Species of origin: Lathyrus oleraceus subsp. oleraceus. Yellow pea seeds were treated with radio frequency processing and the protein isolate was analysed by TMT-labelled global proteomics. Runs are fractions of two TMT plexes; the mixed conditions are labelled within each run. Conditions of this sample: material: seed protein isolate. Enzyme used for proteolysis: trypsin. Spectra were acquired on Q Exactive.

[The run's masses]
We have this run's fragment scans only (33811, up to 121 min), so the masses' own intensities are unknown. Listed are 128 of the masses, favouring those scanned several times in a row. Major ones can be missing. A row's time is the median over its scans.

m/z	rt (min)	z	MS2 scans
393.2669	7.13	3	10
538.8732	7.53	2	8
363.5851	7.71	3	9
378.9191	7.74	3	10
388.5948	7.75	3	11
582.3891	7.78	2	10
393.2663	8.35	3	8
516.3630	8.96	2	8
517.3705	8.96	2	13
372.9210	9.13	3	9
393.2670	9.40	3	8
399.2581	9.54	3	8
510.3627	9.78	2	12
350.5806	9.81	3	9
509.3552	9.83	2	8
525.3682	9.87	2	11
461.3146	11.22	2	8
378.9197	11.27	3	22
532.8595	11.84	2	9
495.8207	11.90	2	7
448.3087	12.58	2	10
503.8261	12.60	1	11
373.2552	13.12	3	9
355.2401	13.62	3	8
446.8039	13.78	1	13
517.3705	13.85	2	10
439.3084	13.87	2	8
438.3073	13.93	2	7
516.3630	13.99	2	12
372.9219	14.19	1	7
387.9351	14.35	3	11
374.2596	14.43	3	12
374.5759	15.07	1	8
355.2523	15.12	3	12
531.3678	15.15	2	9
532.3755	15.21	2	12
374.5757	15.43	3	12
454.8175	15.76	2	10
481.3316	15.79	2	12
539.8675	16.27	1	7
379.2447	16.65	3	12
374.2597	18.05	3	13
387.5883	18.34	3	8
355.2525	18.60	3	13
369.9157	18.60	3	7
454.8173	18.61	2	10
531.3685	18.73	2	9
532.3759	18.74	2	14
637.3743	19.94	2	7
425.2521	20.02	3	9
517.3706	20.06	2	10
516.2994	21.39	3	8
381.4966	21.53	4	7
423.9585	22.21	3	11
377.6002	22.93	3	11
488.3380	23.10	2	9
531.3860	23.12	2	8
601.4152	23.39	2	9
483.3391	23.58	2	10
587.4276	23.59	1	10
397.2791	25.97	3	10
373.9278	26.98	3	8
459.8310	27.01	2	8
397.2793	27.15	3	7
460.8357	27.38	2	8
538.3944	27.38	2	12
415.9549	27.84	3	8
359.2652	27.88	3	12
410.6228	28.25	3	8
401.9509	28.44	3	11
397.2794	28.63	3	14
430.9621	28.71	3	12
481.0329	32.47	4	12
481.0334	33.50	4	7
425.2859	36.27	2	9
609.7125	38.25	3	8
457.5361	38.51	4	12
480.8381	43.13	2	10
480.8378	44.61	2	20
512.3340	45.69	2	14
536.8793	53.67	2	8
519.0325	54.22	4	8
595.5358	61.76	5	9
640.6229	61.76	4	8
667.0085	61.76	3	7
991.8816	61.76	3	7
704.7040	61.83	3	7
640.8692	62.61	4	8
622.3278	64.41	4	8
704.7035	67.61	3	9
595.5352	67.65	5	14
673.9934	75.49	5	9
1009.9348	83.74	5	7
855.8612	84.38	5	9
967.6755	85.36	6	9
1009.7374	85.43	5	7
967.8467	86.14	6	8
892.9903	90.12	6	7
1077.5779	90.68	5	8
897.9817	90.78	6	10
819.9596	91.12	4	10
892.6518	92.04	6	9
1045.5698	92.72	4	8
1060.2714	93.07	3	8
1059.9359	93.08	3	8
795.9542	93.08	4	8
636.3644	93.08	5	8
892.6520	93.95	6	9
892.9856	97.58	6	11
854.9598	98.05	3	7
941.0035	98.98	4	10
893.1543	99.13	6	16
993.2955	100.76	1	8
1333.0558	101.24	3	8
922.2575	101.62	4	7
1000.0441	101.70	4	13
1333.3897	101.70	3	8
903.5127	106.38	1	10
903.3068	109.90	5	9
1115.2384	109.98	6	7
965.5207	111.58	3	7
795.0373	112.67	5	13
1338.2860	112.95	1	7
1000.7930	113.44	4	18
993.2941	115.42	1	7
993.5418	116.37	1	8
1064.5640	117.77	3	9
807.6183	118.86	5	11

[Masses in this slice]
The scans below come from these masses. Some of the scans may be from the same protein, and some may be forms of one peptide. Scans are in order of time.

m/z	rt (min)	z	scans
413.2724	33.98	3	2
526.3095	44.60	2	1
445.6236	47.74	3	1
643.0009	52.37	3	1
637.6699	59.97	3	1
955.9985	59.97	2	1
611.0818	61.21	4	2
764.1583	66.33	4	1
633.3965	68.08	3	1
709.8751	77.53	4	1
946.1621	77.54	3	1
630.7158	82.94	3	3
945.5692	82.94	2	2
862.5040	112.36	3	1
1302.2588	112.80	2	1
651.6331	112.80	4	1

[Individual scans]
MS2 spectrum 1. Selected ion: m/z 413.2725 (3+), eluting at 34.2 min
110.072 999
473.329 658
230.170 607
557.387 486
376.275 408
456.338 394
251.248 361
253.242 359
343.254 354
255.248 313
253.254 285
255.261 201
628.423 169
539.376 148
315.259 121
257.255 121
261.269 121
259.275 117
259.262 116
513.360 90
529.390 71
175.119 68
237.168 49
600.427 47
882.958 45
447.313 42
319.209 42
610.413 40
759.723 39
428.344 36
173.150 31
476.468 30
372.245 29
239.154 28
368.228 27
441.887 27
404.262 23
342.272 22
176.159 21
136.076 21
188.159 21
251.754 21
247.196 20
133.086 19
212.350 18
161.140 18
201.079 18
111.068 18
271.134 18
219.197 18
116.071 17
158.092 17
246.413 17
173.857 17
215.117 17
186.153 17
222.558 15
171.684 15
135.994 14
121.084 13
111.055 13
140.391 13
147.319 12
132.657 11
Best candidate: [+229.1629]-ILTAHPK[+229.1629] (prob. 0.85)
Source protein: mRNA-decapping enzyme-like protein (KIW84_031276, A0A9D5B045)
Fragment ions:
* 110.072 = imm(H)
* 473.329 = y2
* 230.170 = whole tag
* 557.387 = b3
* 376.275 = y1
* 456.338 = b2
* 343.254 = b1
* 628.423 = b4
* 539.376 = b3-H2O
* 315.259 = a1
* 529.390 = a3
* 237.168 = y2^2+
* 600.427 = a4
* 610.413 = b4-H2O
* 428.344 = a2

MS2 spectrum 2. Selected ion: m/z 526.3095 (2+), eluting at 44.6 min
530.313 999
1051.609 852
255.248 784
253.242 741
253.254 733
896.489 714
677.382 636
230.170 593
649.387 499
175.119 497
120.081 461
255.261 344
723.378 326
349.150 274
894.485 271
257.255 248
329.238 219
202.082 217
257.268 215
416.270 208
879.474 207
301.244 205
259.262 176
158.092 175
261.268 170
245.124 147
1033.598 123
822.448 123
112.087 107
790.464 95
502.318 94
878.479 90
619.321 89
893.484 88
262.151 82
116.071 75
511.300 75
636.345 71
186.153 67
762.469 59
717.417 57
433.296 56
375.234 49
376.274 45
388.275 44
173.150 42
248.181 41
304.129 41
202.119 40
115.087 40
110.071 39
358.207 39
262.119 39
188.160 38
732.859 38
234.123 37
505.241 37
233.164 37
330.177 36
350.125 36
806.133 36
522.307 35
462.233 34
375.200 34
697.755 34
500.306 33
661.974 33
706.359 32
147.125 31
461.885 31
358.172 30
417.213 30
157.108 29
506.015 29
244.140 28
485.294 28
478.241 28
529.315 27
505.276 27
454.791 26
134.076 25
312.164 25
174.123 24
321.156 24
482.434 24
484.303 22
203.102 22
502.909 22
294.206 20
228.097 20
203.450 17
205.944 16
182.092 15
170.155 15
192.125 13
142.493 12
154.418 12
Best candidate: [+229.1629]-VSNFLSR (prob. 0.99)
Source protein: UTP--glucose-1-phosphate uridylyltransferase (KIW84_021447, A0A9D4Y9Y0)
Fragment ions:
* 530.313 = b3
* 1051.609 = p
* 677.382 = b4
* 230.170 = whole tag
* 649.387 = a4
* 175.119 = y1
* 120.081 = imm(F)
* 723.378 = y6
* 349.150 = internal SNF
* 329.238 = b1
* 416.270 = b2
* 301.244 = a1
* 158.092 = y1-NH3
* 245.124 = y2-NH3
* 112.087 = imm(R-NH3)
* 790.464 = b5
* 502.318 = a3
* 619.321 = y5-NH3
* 262.151 = y2
* 636.345 = y5
* 762.469 = a5
* 375.234 = y3
* 388.275 = a2
* 358.207 = y3-NH3
* 522.307 = y4
* 462.233 = internal SNFL
* 375.200 = internal NFL
* 157.108 = y1-H2O
* 244.140 = y2-H2O
* 505.276 = y4-NH3

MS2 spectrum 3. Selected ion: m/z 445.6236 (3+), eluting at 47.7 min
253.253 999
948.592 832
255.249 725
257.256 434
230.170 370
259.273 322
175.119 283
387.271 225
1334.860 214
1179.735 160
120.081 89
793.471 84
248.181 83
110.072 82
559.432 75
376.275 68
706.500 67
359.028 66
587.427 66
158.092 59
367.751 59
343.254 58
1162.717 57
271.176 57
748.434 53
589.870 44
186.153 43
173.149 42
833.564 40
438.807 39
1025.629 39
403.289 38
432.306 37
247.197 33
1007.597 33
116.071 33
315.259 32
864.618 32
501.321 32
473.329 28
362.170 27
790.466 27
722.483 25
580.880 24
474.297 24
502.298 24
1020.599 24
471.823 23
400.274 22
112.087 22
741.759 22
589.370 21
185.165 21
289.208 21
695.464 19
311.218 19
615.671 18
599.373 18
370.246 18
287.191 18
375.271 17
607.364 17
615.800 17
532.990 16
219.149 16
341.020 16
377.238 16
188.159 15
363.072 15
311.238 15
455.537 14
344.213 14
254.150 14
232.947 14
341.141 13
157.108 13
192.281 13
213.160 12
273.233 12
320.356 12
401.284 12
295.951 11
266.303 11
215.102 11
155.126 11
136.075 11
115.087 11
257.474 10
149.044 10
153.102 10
Best candidate: [+229.1629]-K[+229.1629]FVDVLR (prob. 0.95)
Source protein: Fructose-bisphosphate aldolase (KIW84_065976, A0A9D4WGV9)
Fragment ions:
* 948.592 = b4
* 230.170 = whole tag
* 175.119 = y1
* 387.271 = y3
* 1334.860 = p
* 120.081 = imm(F)
* 559.432 = a1
* 706.500 = a2
* 587.427 = b1
* 158.092 = y1-NH3
* 367.751 = b2^2+
* 271.176 = y2-NH3
* 748.434 = y6
* 833.564 = b3
* 362.170 = internal FVD
* 580.880 = b6^2+
* 502.298 = y4
* 112.087 = imm(R-NH3)
* 370.246 = y3-NH3
* 157.108 = y1-H2O

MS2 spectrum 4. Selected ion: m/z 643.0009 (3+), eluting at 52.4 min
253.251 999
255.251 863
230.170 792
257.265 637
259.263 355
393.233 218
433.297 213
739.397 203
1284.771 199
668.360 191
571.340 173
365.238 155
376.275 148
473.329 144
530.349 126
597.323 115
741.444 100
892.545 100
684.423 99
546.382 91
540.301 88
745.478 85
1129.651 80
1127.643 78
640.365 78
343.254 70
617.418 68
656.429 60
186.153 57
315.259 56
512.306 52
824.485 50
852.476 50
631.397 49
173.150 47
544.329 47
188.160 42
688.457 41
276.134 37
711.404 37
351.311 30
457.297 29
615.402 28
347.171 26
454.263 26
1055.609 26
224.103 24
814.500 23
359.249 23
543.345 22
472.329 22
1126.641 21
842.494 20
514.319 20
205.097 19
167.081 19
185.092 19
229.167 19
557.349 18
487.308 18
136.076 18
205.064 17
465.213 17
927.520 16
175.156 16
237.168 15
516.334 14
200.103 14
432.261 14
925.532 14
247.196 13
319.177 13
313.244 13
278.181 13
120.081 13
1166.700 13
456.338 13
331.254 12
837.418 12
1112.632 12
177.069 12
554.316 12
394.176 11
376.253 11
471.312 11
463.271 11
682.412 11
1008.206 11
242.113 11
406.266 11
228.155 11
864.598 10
Best candidate: [+229.1629]-LNGGLGTTM[+15.9949]GC[+45.9877]TGPK[+229.1629] (prob. 0.90)
Source protein: UTP--glucose-1-phosphate uridylyltransferase (KIW84_021447, A0A9D4Y9Y0)
Fragment ions:
* 230.170 = whole tag
* 571.340 = b4
* 376.275 = y1
* 473.329 = y2
* 530.349 = y3
* 741.444 = b6
* 684.423 = b5
* 343.254 = b1
* 656.429 = a5
* 315.259 = a1
* 824.485 = b7-H2O
* 631.397 = y4
* 457.297 = b2
* 814.500 = a7
* 359.249 = y1-NH3
* 543.345 = a4
* 842.494 = b7
* 514.319 = b3
* 237.168 = y2^2+
* 925.532 = b8-H2O
* 837.418 = y6
* 554.316 = b4-NH3
Further peaks fit a co-eluting peptide: [+229.1629]-YFGAAIGK[+229.1629] (2+, m/z 642.89): y2 433.297, b2 540.301, y3 546.382, b3 597.323, y4 617.418, b4 668.360, y5 688.457, b5 739.397, y6 745.478, b6 852.476, y7 892.545

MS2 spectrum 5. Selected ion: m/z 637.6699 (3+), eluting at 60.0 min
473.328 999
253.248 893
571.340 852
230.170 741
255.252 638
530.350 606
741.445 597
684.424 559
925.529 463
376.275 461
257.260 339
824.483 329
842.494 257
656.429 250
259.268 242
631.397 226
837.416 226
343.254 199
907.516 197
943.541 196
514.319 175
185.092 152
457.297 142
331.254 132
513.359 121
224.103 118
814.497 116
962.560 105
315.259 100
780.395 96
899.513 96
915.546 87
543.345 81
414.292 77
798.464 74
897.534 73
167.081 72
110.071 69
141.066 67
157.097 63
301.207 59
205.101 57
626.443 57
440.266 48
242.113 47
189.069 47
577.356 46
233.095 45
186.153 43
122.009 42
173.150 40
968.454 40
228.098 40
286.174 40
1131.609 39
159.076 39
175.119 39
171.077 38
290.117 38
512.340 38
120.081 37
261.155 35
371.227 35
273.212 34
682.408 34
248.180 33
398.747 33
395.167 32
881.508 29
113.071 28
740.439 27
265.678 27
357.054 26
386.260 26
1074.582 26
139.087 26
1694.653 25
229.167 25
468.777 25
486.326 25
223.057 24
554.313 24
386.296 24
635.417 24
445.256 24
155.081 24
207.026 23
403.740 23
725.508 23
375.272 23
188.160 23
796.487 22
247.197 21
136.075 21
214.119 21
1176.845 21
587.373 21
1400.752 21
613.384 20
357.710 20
Compared with scan 4, this peptide measures about 15.99 Da lighter. Shared peaks include that scan's b5, b6, b7, y1, y2, y3, y4 and y6.
Best candidate: [+229.1629]-LNGGLGTTMGC[+45.9877]TGPK[+229.1629] (prob. 0.90)
Source protein: UTP--glucose-1-phosphate uridylyltransferase (KIW84_021447, A0A9D4Y9Y0)
Fragment ions:
* 473.328 = y2
* 571.340 = b4
* 230.170 = whole tag
* 530.350 = y3
* 741.445 = b6
* 684.424 = b5
* 925.529 = b8-H2O
* 376.275 = y1
* 824.483 = b7-H2O
* 842.494 = b7
* 656.429 = a5
* 631.397 = y4
* 837.416 = y6
* 343.254 = b1
* 943.541 = b8
* 514.319 = b3
* 457.297 = b2
* 814.497 = a7
* 315.259 = a1
* 780.395 = y5
* 915.546 = a8
* 543.345 = a4
* 141.066 = internal GT-H2O
* 205.101 = internal TM-CO
* 440.266 = b2-NH3
* 189.069 = internal MG
* 233.095 = internal TM
* 968.454 = y7
* 1131.609 = b10
* 159.076 = internal GT
* 290.117 = internal TMG
* 512.340 = y3-H2O
* 265.678 = y3^2+
* 1074.582 = b9
* 486.326 = a3
* 554.313 = b4-NH3
* 155.081 = internal GP
* 207.026 = internal GC[+45.9877]
* 613.384 = y4-H2O

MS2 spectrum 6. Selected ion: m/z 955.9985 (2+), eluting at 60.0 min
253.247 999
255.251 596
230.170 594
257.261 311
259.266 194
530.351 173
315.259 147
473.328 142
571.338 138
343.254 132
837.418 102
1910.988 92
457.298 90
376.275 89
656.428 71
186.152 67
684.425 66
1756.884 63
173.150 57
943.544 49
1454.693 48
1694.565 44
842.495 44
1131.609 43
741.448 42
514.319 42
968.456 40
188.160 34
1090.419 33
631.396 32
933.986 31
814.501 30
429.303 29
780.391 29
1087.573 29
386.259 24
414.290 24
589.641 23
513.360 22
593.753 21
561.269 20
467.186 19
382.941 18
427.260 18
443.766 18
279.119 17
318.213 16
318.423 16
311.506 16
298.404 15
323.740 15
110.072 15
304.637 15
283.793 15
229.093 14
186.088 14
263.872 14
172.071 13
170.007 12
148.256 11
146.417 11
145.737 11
The same neutral mass as scan 5, at another charge and at about the same time. The peaks in common include scan 5's b10, y1, y2, y3, y4, y5, y6 and y7.
Best candidate: [+229.1629]-LNGGLGTTMGC[+45.9877]TGPK[+229.1629] (prob. 0.90)
Source protein: UTP--glucose-1-phosphate uridylyltransferase (KIW84_021447, A0A9D4Y9Y0)
Fragment ions:
* 230.170 = whole tag
* 530.351 = y3
* 315.259 = a1
* 473.328 = y2
* 571.338 = b4
* 343.254 = b1
* 837.418 = y6
* 1910.988 = p
* 457.298 = b2
* 376.275 = y1
* 656.428 = a5
* 684.425 = b5
* 943.544 = b8
* 1454.693 = y13
* 842.495 = b7
* 1131.609 = b10
* 741.448 = b6
* 514.319 = b3
* 968.456 = y7
* 631.396 = y4
* 814.501 = a7
* 429.303 = a2
* 780.391 = y5
* 229.093 = internal NGG

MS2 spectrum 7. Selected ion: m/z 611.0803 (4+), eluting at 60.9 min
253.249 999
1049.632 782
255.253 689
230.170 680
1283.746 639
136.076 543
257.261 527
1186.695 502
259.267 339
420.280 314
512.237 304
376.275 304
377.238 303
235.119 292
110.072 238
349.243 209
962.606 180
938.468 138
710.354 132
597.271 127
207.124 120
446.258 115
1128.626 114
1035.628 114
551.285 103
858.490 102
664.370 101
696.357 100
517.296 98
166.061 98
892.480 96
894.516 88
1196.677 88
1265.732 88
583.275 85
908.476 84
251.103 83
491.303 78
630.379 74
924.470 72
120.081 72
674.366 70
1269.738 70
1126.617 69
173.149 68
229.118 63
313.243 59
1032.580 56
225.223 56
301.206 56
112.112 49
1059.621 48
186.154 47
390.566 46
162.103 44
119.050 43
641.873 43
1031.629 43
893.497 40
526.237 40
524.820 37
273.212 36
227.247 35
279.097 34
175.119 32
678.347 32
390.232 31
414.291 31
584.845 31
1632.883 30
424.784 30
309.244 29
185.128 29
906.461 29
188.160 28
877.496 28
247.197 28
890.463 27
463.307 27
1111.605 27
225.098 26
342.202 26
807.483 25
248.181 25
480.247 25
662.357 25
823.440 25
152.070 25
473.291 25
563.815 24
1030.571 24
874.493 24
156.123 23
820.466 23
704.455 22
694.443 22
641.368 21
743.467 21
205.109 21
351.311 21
Best candidate: no reliable match

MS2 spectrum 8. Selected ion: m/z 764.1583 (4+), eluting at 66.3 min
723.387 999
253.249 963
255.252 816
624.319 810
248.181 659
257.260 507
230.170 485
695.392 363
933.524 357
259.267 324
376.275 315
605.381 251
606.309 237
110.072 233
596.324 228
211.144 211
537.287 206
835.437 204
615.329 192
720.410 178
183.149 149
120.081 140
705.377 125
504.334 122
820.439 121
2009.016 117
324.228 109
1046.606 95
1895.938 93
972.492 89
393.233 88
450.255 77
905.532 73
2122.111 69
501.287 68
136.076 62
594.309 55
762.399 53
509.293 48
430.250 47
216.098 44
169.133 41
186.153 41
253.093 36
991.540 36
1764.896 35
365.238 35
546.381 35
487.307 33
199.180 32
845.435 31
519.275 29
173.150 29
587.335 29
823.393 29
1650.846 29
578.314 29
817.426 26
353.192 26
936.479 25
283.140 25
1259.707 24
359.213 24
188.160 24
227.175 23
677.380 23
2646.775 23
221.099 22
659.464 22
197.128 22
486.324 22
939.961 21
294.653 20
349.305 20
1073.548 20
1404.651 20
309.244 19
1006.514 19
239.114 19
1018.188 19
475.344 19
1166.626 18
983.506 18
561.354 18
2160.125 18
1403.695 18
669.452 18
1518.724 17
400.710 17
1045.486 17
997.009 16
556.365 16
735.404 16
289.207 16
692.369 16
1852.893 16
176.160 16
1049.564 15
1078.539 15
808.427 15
Best candidate: [+229.1629]-YGSSVPLLLM[+15.9949]NSFNTHDDTQK[+229.1629]IV (prob. 0.90)
Source protein: UTP--glucose-1-phosphate uridylyltransferase (KIW84_021447, A0A9D4Y9Y0)
Fragment ions:
* 723.387 = b5
* 624.319 = b4
* 230.170 = whole tag
* 695.392 = a5
* 933.524 = b7
* 606.309 = b4-H2O
* 110.072 = imm(H)
* 596.324 = a4
* 537.287 = b3
* 120.081 = imm(F)
* 705.377 = b5-H2O
* 820.439 = b6
* 324.228 = internal PLL
* 1046.606 = b8
* 393.233 = b1
* 450.255 = b2
* 905.532 = a7
* 136.076 = imm(Y)
* 509.293 = a3
* 365.238 = a1
* 519.275 = b3-H2O
* 817.426 = y12^2+
* 1166.626 = y8-H2O

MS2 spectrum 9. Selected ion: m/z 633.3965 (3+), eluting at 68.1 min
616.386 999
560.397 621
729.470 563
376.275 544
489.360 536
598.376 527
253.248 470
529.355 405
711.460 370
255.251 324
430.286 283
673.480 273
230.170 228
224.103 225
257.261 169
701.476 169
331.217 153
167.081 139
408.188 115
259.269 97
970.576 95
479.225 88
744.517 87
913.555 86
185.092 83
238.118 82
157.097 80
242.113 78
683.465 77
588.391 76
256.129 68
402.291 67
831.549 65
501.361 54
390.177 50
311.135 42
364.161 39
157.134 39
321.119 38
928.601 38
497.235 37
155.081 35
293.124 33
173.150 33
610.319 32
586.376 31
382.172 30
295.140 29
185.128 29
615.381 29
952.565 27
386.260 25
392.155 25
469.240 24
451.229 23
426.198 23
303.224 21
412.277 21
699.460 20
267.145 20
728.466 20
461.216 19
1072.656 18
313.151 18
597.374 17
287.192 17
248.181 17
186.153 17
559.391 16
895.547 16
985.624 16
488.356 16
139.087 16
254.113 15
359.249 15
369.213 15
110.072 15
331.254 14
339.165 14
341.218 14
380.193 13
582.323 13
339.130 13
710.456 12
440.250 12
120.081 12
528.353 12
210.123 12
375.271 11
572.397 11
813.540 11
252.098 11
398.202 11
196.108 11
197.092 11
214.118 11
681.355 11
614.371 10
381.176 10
Best candidate: [+229.1629]-TVVSIPSGPSALAIK[+229.1629] (prob. 0.99)
Source protein: Fructose-bisphosphate aldolase (KIW84_065976, A0A9D4WGV9)
Fragment ions:
* 616.386 = b4
* 560.397 = y3
* 729.470 = b5
* 376.275 = y1
* 489.360 = y2
* 598.376 = b4-H2O
* 529.355 = b3
* 711.460 = b5-H2O
* 430.286 = b2
* 673.480 = y4
* 230.170 = whole tag
* 224.103 = internal PSG-H2O
* 701.476 = a5
* 331.217 = b1
* 167.081 = internal PS-H2O
* 970.576 = b8
* 744.517 = y5
* 913.555 = b7
* 185.092 = internal PS
* 238.118 = internal PSA-H2O
* 157.097 = internal PS-CO
* 242.113 = internal PSG
* 588.391 = a4
* 256.129 = internal PSA
* 402.291 = a2
* 831.549 = y6
* 501.361 = a3
* 157.134 = internal AL-CO
* 928.601 = y7
* 497.235 = internal PSGPSA
* 155.081 = internal GP
* 185.128 = internal AL
* 952.565 = b8-H2O
* 426.198 = internal PSGPS
* 303.224 = a1
* 412.277 = b2-H2O
* 1072.656 = y9
* 313.151 = internal GPSA
* 895.547 = b7-H2O
* 985.624 = y8
* 359.249 = y1-NH3
* 369.213 = internal PSAL
* 339.165 = internal PSGP
* 440.250 = internal PSALA
* 813.540 = y6-H2O

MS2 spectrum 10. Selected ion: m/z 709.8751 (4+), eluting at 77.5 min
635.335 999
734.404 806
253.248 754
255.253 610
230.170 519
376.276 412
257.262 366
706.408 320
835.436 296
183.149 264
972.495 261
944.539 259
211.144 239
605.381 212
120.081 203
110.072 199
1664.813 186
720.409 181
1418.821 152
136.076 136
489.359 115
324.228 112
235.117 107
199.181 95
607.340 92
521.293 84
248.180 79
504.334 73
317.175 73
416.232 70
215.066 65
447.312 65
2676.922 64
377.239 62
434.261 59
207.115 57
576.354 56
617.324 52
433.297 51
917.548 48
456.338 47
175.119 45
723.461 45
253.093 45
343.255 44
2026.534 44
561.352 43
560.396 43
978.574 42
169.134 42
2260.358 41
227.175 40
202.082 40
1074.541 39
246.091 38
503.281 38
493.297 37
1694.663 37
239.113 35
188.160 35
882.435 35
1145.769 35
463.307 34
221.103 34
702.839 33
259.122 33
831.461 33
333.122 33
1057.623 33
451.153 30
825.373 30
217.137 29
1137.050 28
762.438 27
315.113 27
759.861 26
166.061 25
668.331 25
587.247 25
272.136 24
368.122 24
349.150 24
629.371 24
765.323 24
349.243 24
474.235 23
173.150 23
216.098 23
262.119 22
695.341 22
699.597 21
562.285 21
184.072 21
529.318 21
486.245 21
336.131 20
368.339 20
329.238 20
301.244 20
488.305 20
Best candidate: [+229.1629]-FGSNVPLLLMNSFNTHDDTQK[+229.1629] (prob. 0.99)
Source protein: a variant or close relative of UTP--glucose-1-phosphate uridylyltransferase (KIW84_021447, A0A9D4Y9Y0)
Fragment ions:
* 635.335 = b4
* 734.404 = b5
* 230.170 = whole tag
* 376.276 = y1
* 706.408 = a5
* 835.436 = y5
* 183.149 = internal PL-CO
* 972.495 = y6
* 944.539 = b7
* 211.144 = internal PL
* 605.381 = y3
* 120.081 = imm(F)
* 110.072 = imm(H)
* 720.409 = y4
* 324.228 = internal PLL
* 199.181 = internal LL-CO
* 607.340 = a4
* 521.293 = b3
* 504.334 = y2
* 377.239 = b1
* 434.261 = b2
* 617.324 = b4-H2O
* 253.093 = internal HD
* 227.175 = internal LL
* 202.082 = internal SN
* 246.091 = internal MN
* 503.281 = b3-H2O
* 493.297 = a3
* 239.113 = internal TH
* 221.103 = internal TH-H2O
* 702.839 = y10-NH3^2+
* 831.461 = b6
* 333.122 = internal MNS
* 1057.623 = b8
* 825.373 = y12-NH3^2+
* 315.113 = internal MNS-H2O
* 759.861 = y11-NH3^2+
* 368.122 = internal HDD
* 349.150 = internal NSF
* 349.243 = a1
* 216.098 = internal NT
* 262.119 = internal FN
* 184.072 = internal SN-H2O

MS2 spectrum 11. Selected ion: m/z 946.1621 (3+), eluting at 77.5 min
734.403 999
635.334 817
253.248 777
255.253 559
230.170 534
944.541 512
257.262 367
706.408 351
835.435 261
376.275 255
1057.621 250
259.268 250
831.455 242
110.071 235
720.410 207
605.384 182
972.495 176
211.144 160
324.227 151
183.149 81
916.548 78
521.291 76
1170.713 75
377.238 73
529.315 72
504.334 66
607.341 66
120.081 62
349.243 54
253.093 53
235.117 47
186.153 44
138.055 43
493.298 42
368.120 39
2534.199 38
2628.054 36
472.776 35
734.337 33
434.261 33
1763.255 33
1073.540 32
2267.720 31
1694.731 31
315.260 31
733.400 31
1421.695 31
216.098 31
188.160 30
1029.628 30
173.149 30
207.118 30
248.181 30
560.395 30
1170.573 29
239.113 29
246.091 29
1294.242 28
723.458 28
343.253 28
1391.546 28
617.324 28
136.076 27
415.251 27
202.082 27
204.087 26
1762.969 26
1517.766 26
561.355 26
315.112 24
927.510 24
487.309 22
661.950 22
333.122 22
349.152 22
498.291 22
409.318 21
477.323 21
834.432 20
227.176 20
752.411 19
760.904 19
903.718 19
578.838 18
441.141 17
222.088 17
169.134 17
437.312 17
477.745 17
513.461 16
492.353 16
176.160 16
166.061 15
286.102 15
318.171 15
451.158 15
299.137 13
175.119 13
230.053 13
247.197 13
Same neutral mass as scan 10, in a different charge state and at about the same time. Shared peaks include scan 10's b7, b8, y1, y2, y3, y4, y5 and y6.
Best candidate: [+229.1629]-FGSNVPLLLMNSFNTHDDTQK[+229.1629] (prob. 0.99)
Source protein: a variant or close relative of UTP--glucose-1-phosphate uridylyltransferase (KIW84_021447, A0A9D4Y9Y0)
Fragment ions:
* 734.403 = b5
* 635.334 = b4
* 230.170 = whole tag
* 944.541 = b7
* 706.408 = a5
* 835.435 = y5
* 376.275 = y1
* 1057.621 = b8
* 831.455 = b6
* 110.071 = imm(H)
* 720.410 = y4
* 605.384 = y3
* 972.495 = y6
* 211.144 = internal PL
* 324.227 = internal PLL
* 183.149 = internal PL-CO
* 916.548 = a7
* 521.291 = b3
* 1170.713 = b9
* 377.238 = b1
* 504.334 = y2
* 607.341 = a4
* 120.081 = imm(F)
* 349.243 = a1
* 253.093 = internal HD
* 493.298 = a3
* 368.120 = internal HDD
* 434.261 = b2
* 1073.540 = y7
* 1421.695 = y10
* 216.098 = internal NT
* 1029.628 = a8
* 239.113 = internal TH
* 246.091 = internal MN
* 617.324 = b4-H2O
* 202.082 = internal SN
* 315.112 = internal MNS-H2O
* 927.510 = b7-NH3
* 487.309 = y2-NH3
* 333.122 = internal MNS
* 349.152 = internal NSF
* 227.176 = internal LL
* 437.312 = internal PLLL
* 477.745 = y6-H2O^2+

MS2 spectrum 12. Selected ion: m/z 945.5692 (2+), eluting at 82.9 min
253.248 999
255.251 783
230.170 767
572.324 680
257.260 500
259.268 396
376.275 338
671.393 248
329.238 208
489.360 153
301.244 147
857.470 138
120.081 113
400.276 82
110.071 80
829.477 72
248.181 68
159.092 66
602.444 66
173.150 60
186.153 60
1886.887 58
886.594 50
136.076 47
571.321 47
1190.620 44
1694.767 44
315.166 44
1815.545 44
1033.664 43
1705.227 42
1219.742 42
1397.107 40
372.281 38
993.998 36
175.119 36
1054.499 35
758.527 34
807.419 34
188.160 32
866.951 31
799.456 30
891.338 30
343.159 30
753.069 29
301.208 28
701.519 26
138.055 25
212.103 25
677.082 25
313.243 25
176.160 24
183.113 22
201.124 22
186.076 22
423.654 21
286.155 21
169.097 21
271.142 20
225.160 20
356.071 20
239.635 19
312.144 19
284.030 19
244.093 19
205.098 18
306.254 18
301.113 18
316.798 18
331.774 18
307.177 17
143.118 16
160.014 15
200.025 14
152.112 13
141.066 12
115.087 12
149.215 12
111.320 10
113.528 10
Best candidate: [+229.1629]-VAGDVWFGAGVILK[+229.1629] (prob. 0.99)
Source protein: UTP--glucose-1-phosphate uridylyltransferase (KIW84_021447, A0A9D4Y9Y0)
Fragment ions:
* 230.170 = whole tag
* 572.324 = b4
* 376.275 = y1
* 671.393 = b5
* 329.238 = b1
* 489.360 = y2
* 301.244 = a1
* 857.470 = b6
* 120.081 = imm(F)
* 400.276 = b2
* 829.477 = a6
* 159.092 = imm(W)
* 602.444 = y3
* 886.594 = y7
* 1033.664 = y8
* 1219.742 = y9
* 372.281 = a2
* 758.527 = y5
* 343.159 = internal AGDV
* 701.519 = y4
* 244.093 = internal AGD

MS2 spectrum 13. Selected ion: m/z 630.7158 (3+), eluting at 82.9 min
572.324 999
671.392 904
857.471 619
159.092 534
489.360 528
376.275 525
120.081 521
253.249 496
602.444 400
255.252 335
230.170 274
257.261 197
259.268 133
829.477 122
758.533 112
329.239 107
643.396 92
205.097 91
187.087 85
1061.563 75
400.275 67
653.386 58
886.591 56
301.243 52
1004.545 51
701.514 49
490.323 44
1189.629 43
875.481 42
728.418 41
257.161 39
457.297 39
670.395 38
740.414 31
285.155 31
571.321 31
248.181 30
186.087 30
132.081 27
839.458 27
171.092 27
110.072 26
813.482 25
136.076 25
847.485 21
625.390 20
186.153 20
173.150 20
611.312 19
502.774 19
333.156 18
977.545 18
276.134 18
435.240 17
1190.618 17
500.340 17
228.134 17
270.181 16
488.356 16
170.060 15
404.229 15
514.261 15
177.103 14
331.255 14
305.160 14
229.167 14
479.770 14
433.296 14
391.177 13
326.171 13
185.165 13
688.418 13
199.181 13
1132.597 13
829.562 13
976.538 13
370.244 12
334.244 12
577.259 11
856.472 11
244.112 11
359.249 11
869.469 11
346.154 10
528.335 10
The same neutral mass as scan 12, in a different charge state and at about the same time. Recurring here: scan 12's b5, b6, y1, y2, y3, y4, y5 and y7.
Best candidate: [+229.1629]-VAGDVWFGAGVILK[+229.1629] (prob. 0.99)
Source protein: UTP--glucose-1-phosphate uridylyltransferase (KIW84_021447, A0A9D4Y9Y0)
Fragment ions:
* 572.324 = b4
* 671.392 = b5
* 857.471 = b6
* 159.092 = imm(W)
* 489.360 = y2
* 376.275 = y1
* 120.081 = imm(F)
* 602.444 = y3
* 230.170 = whole tag
* 829.477 = a6
* 758.533 = y5
* 329.239 = b1
* 643.396 = a5
* 205.097 = internal FG
* 1061.563 = b8
* 400.275 = b2
* 653.386 = b5-H2O
* 886.591 = y7
* 301.243 = a1
* 1004.545 = b7
* 701.514 = y4
* 1189.629 = b10
* 457.297 = b3
* 285.155 = internal GAGV
* 186.087 = internal GAG
* 839.458 = b6-H2O
* 333.156 = internal FGAG
* 276.134 = internal FGA
* 228.134 = internal AGV
* 270.181 = internal GVI
* 177.103 = internal FG-CO
* 391.177 = internal WFG
* 1132.597 = b9
* 359.249 = y1-NH3

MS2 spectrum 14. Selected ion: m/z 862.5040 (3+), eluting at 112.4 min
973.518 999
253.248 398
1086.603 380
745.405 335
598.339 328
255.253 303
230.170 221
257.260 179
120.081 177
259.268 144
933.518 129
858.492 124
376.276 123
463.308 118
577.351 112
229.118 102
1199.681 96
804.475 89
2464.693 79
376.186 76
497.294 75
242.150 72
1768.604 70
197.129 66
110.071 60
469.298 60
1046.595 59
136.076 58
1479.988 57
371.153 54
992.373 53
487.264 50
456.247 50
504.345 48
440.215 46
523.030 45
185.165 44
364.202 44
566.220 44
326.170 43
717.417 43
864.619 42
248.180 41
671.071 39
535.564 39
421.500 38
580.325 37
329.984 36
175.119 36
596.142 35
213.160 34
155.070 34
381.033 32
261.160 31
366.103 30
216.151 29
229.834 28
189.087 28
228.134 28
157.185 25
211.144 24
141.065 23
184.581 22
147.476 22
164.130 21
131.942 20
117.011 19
Best candidate: [+229.1629]-D[-18.0106]GLTFLDLIVIQIENLNSK[+229.1629] (prob. 0.85)
Source protein: UTP--glucose-1-phosphate uridylyltransferase (KIW84_021447, A0A9D4Y9Y0)
Fragment ions:
* 973.518 = b7
* 1086.603 = b8
* 745.405 = b5
* 598.339 = b4
* 230.170 = whole tag
* 120.081 = imm(F)
* 933.518 = y6
* 858.492 = b6
* 376.276 = y1
* 463.308 = y2
* 577.351 = y3
* 229.118 = internal LD
* 1199.681 = b9
* 804.475 = y5
* 376.186 = internal FLD
* 497.294 = b3
* 242.150 = internal IQ
* 469.298 = a3
* 1046.595 = y7
* 185.165 = internal IV-CO
* 717.417 = a5
* 580.325 = b4-H2O
* 213.160 = internal IV
* 261.160 = internal FL
* 228.134 = internal NL

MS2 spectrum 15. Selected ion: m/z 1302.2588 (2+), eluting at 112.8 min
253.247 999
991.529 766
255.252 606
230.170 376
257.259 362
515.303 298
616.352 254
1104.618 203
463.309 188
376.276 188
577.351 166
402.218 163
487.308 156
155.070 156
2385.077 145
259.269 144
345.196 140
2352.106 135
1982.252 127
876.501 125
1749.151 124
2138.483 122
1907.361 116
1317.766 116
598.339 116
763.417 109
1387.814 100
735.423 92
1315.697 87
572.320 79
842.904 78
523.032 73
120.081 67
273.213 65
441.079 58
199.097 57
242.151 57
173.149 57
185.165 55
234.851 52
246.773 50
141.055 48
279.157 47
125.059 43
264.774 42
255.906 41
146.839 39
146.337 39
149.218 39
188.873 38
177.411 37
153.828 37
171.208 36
Against scan 14, the neutral mass is about 18.01 Da heavier. Recurring here: that scan's y1, y2 and y3. Shifted by that mass: scan 14's b3 to 515.303, b4 to 616.352, b5 to 763.417, b6 to 876.501, b7 to 991.529.
Best candidate: [+229.1629]-DGLTFLDLIVIQIENLNSK[+229.1629] (prob. 0.99)
Source protein: UTP--glucose-1-phosphate uridylyltransferase (KIW84_021447, A0A9D4Y9Y0)
Fragment ions:
* 991.529 = b7
* 230.170 = whole tag
* 515.303 = b3
* 616.352 = b4
* 1104.618 = b8
* 463.309 = y2
* 376.276 = y1
* 577.351 = y3
* 402.218 = b2
* 487.308 = a3
* 345.196 = b1
* 876.501 = b6
* 598.339 = b4-H2O
* 763.417 = b5
* 735.423 = a5
* 120.081 = imm(F)

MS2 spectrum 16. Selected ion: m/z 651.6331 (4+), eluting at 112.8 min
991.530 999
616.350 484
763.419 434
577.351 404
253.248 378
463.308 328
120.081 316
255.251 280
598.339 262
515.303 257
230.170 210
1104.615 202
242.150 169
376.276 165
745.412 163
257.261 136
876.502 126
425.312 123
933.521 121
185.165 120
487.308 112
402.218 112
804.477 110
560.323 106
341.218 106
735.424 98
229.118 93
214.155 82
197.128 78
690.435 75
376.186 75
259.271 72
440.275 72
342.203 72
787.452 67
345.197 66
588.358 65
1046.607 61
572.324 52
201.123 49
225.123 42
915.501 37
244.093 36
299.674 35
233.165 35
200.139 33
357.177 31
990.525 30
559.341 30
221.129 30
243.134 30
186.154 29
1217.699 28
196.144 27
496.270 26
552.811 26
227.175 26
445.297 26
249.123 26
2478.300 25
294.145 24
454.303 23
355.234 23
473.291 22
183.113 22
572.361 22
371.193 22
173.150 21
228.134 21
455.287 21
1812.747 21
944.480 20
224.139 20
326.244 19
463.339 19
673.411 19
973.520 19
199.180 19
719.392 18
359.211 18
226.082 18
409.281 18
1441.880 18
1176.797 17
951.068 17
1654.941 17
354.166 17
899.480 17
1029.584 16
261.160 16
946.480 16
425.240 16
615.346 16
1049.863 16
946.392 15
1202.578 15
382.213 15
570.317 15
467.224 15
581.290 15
The same neutral mass as scan 15, at another charge and at about the same time. Shared peaks include scan 15's b4, b5, b6, b7, b8, y1, y2 and y3.
Best candidate: [+229.1629]-DGLTFLDLIVIQIENLNSK[+229.1629] (prob. 0.99)
Source protein: UTP--glucose-1-phosphate uridylyltransferase (KIW84_021447, A0A9D4Y9Y0)
Fragment ions:
* 991.530 = b7
* 616.350 = b4
* 763.419 = b5
* 577.351 = y3
* 463.308 = y2
* 120.081 = imm(F)
* 598.339 = b4-H2O
* 515.303 = b3
* 230.170 = whole tag
* 1104.615 = b8
* 242.150 = internal IQ
* 376.276 = y1
* 745.412 = b5-H2O
* 876.502 = b6
* 933.521 = y6
* 487.308 = a3
* 402.218 = b2
* 804.477 = y5
* 560.323 = y3-NH3
* 341.218 = internal VIQ
* 735.424 = a5
* 229.118 = internal LD
* 214.155 = internal IQ-CO
* 690.435 = y4
* 376.186 = internal FLD
* 342.203 = internal LDL
* 787.452 = y5-NH3
* 345.197 = b1
* 588.358 = a4
* 1046.607 = y7
* 201.123 = internal LD-CO
* 225.123 = internal IE-H2O
* 244.093 = internal EN
* 233.165 = internal FL-CO
* 200.139 = internal NL-CO
* 357.177 = internal IEN
* 559.341 = y3-H2O
* 221.129 = internal TF-CO
* 243.134 = internal IE
* 1217.699 = b9
* 227.175 = internal LI
* 445.297 = y2-H2O
* 249.123 = internal TF
* 454.303 = internal IVIQ
* 355.234 = internal IQI
* 371.193 = internal QIE
* 228.134 = internal NL
* 455.287 = internal LDLI
* 326.244 = internal LIV
* 673.411 = y4-NH3
* 973.520 = b7-H2O
* 199.180 = internal LI-CO
* 226.082 = internal EN-H2O
* 1029.584 = y7-NH3
* 261.160 = internal FL

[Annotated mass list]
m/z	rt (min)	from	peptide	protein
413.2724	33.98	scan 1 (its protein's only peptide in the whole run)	[+229.1629]-ILTAHPK[+229.1629]	mRNA-decapping enzyme-like protein (A0A9D5B045) (rests on one peptide)
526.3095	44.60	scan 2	[+229.1629]-VSNFLSR	UTP--glucose-1-phosphate uridylyltransferase (A0A9D4Y9Y0)
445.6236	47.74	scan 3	[+229.1629]-K[+229.1629]FVDVLR	Fructose-bisphosphate aldolase (A0A9D4WGV9)
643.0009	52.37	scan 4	[+229.1629]-LNGGLGTTM[+15.9949]GC[+45.9877]TGPK[+229.1629]	UTP--glucose-1-phosphate uridylyltransferase (A0A9D4Y9Y0)
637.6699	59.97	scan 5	[+229.1629]-LNGGLGTTMGC[+45.9877]TGPK[+229.1629]	UTP--glucose-1-phosphate uridylyltransferase (A0A9D4Y9Y0)
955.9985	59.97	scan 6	[+229.1629]-LNGGLGTTMGC[+45.9877]TGPK[+229.1629]	UTP--glucose-1-phosphate uridylyltransferase (A0A9D4Y9Y0)
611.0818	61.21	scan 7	unassigned	-
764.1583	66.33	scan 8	[+229.1629]-YGSSVPLLLM[+15.9949]NSFNTHDDTQK[+229.1629]IV	UTP--glucose-1-phosphate uridylyltransferase (A0A9D4Y9Y0)
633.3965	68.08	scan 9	[+229.1629]-TVVSIPSGPSALAIK[+229.1629]	Fructose-bisphosphate aldolase (A0A9D4WGV9)
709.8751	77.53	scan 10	[+229.1629]-FGSNVPLLLMNSFNTHDDTQK[+229.1629]	a variant or close relative of UTP--glucose-1-phosphate uridylyltransferase (A0A9D4Y9Y0)
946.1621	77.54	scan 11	[+229.1629]-FGSNVPLLLMNSFNTHDDTQK[+229.1629]	a variant or close relative of UTP--glucose-1-phosphate uridylyltransferase (A0A9D4Y9Y0)
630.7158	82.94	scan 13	[+229.1629]-VAGDVWFGAGVILK[+229.1629]	UTP--glucose-1-phosphate uridylyltransferase (A0A9D4Y9Y0)
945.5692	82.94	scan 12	[+229.1629]-VAGDVWFGAGVILK[+229.1629]	UTP--glucose-1-phosphate uridylyltransferase (A0A9D4Y9Y0)
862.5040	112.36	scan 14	[+229.1629]-D[-18.0106]GLTFLDLIVIQIENLNSK[+229.1629]	UTP--glucose-1-phosphate uridylyltransferase (A0A9D4Y9Y0)
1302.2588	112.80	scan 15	[+229.1629]-DGLTFLDLIVIQIENLNSK[+229.1629]	UTP--glucose-1-phosphate uridylyltransferase (A0A9D4Y9Y0)
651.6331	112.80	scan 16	[+229.1629]-DGLTFLDLIVIQIENLNSK[+229.1629]	UTP--glucose-1-phosphate uridylyltransferase (A0A9D4Y9Y0)

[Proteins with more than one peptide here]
- Scans 2, 4, 5, 6, 8, 10, 11, 12, 13, 14, 15 and 16: 6 peptides of UTP--glucose-1-phosphate uridylyltransferase (KIW84_021447, A0A9D4Y9Y0) or of its close relatives.
- Scans 3 and 9: 2 peptides of Fructose-bisphosphate aldolase (KIW84_065976, A0A9D4WGV9). These scans cover residues 123-129 and 180-194 of its 390 residues.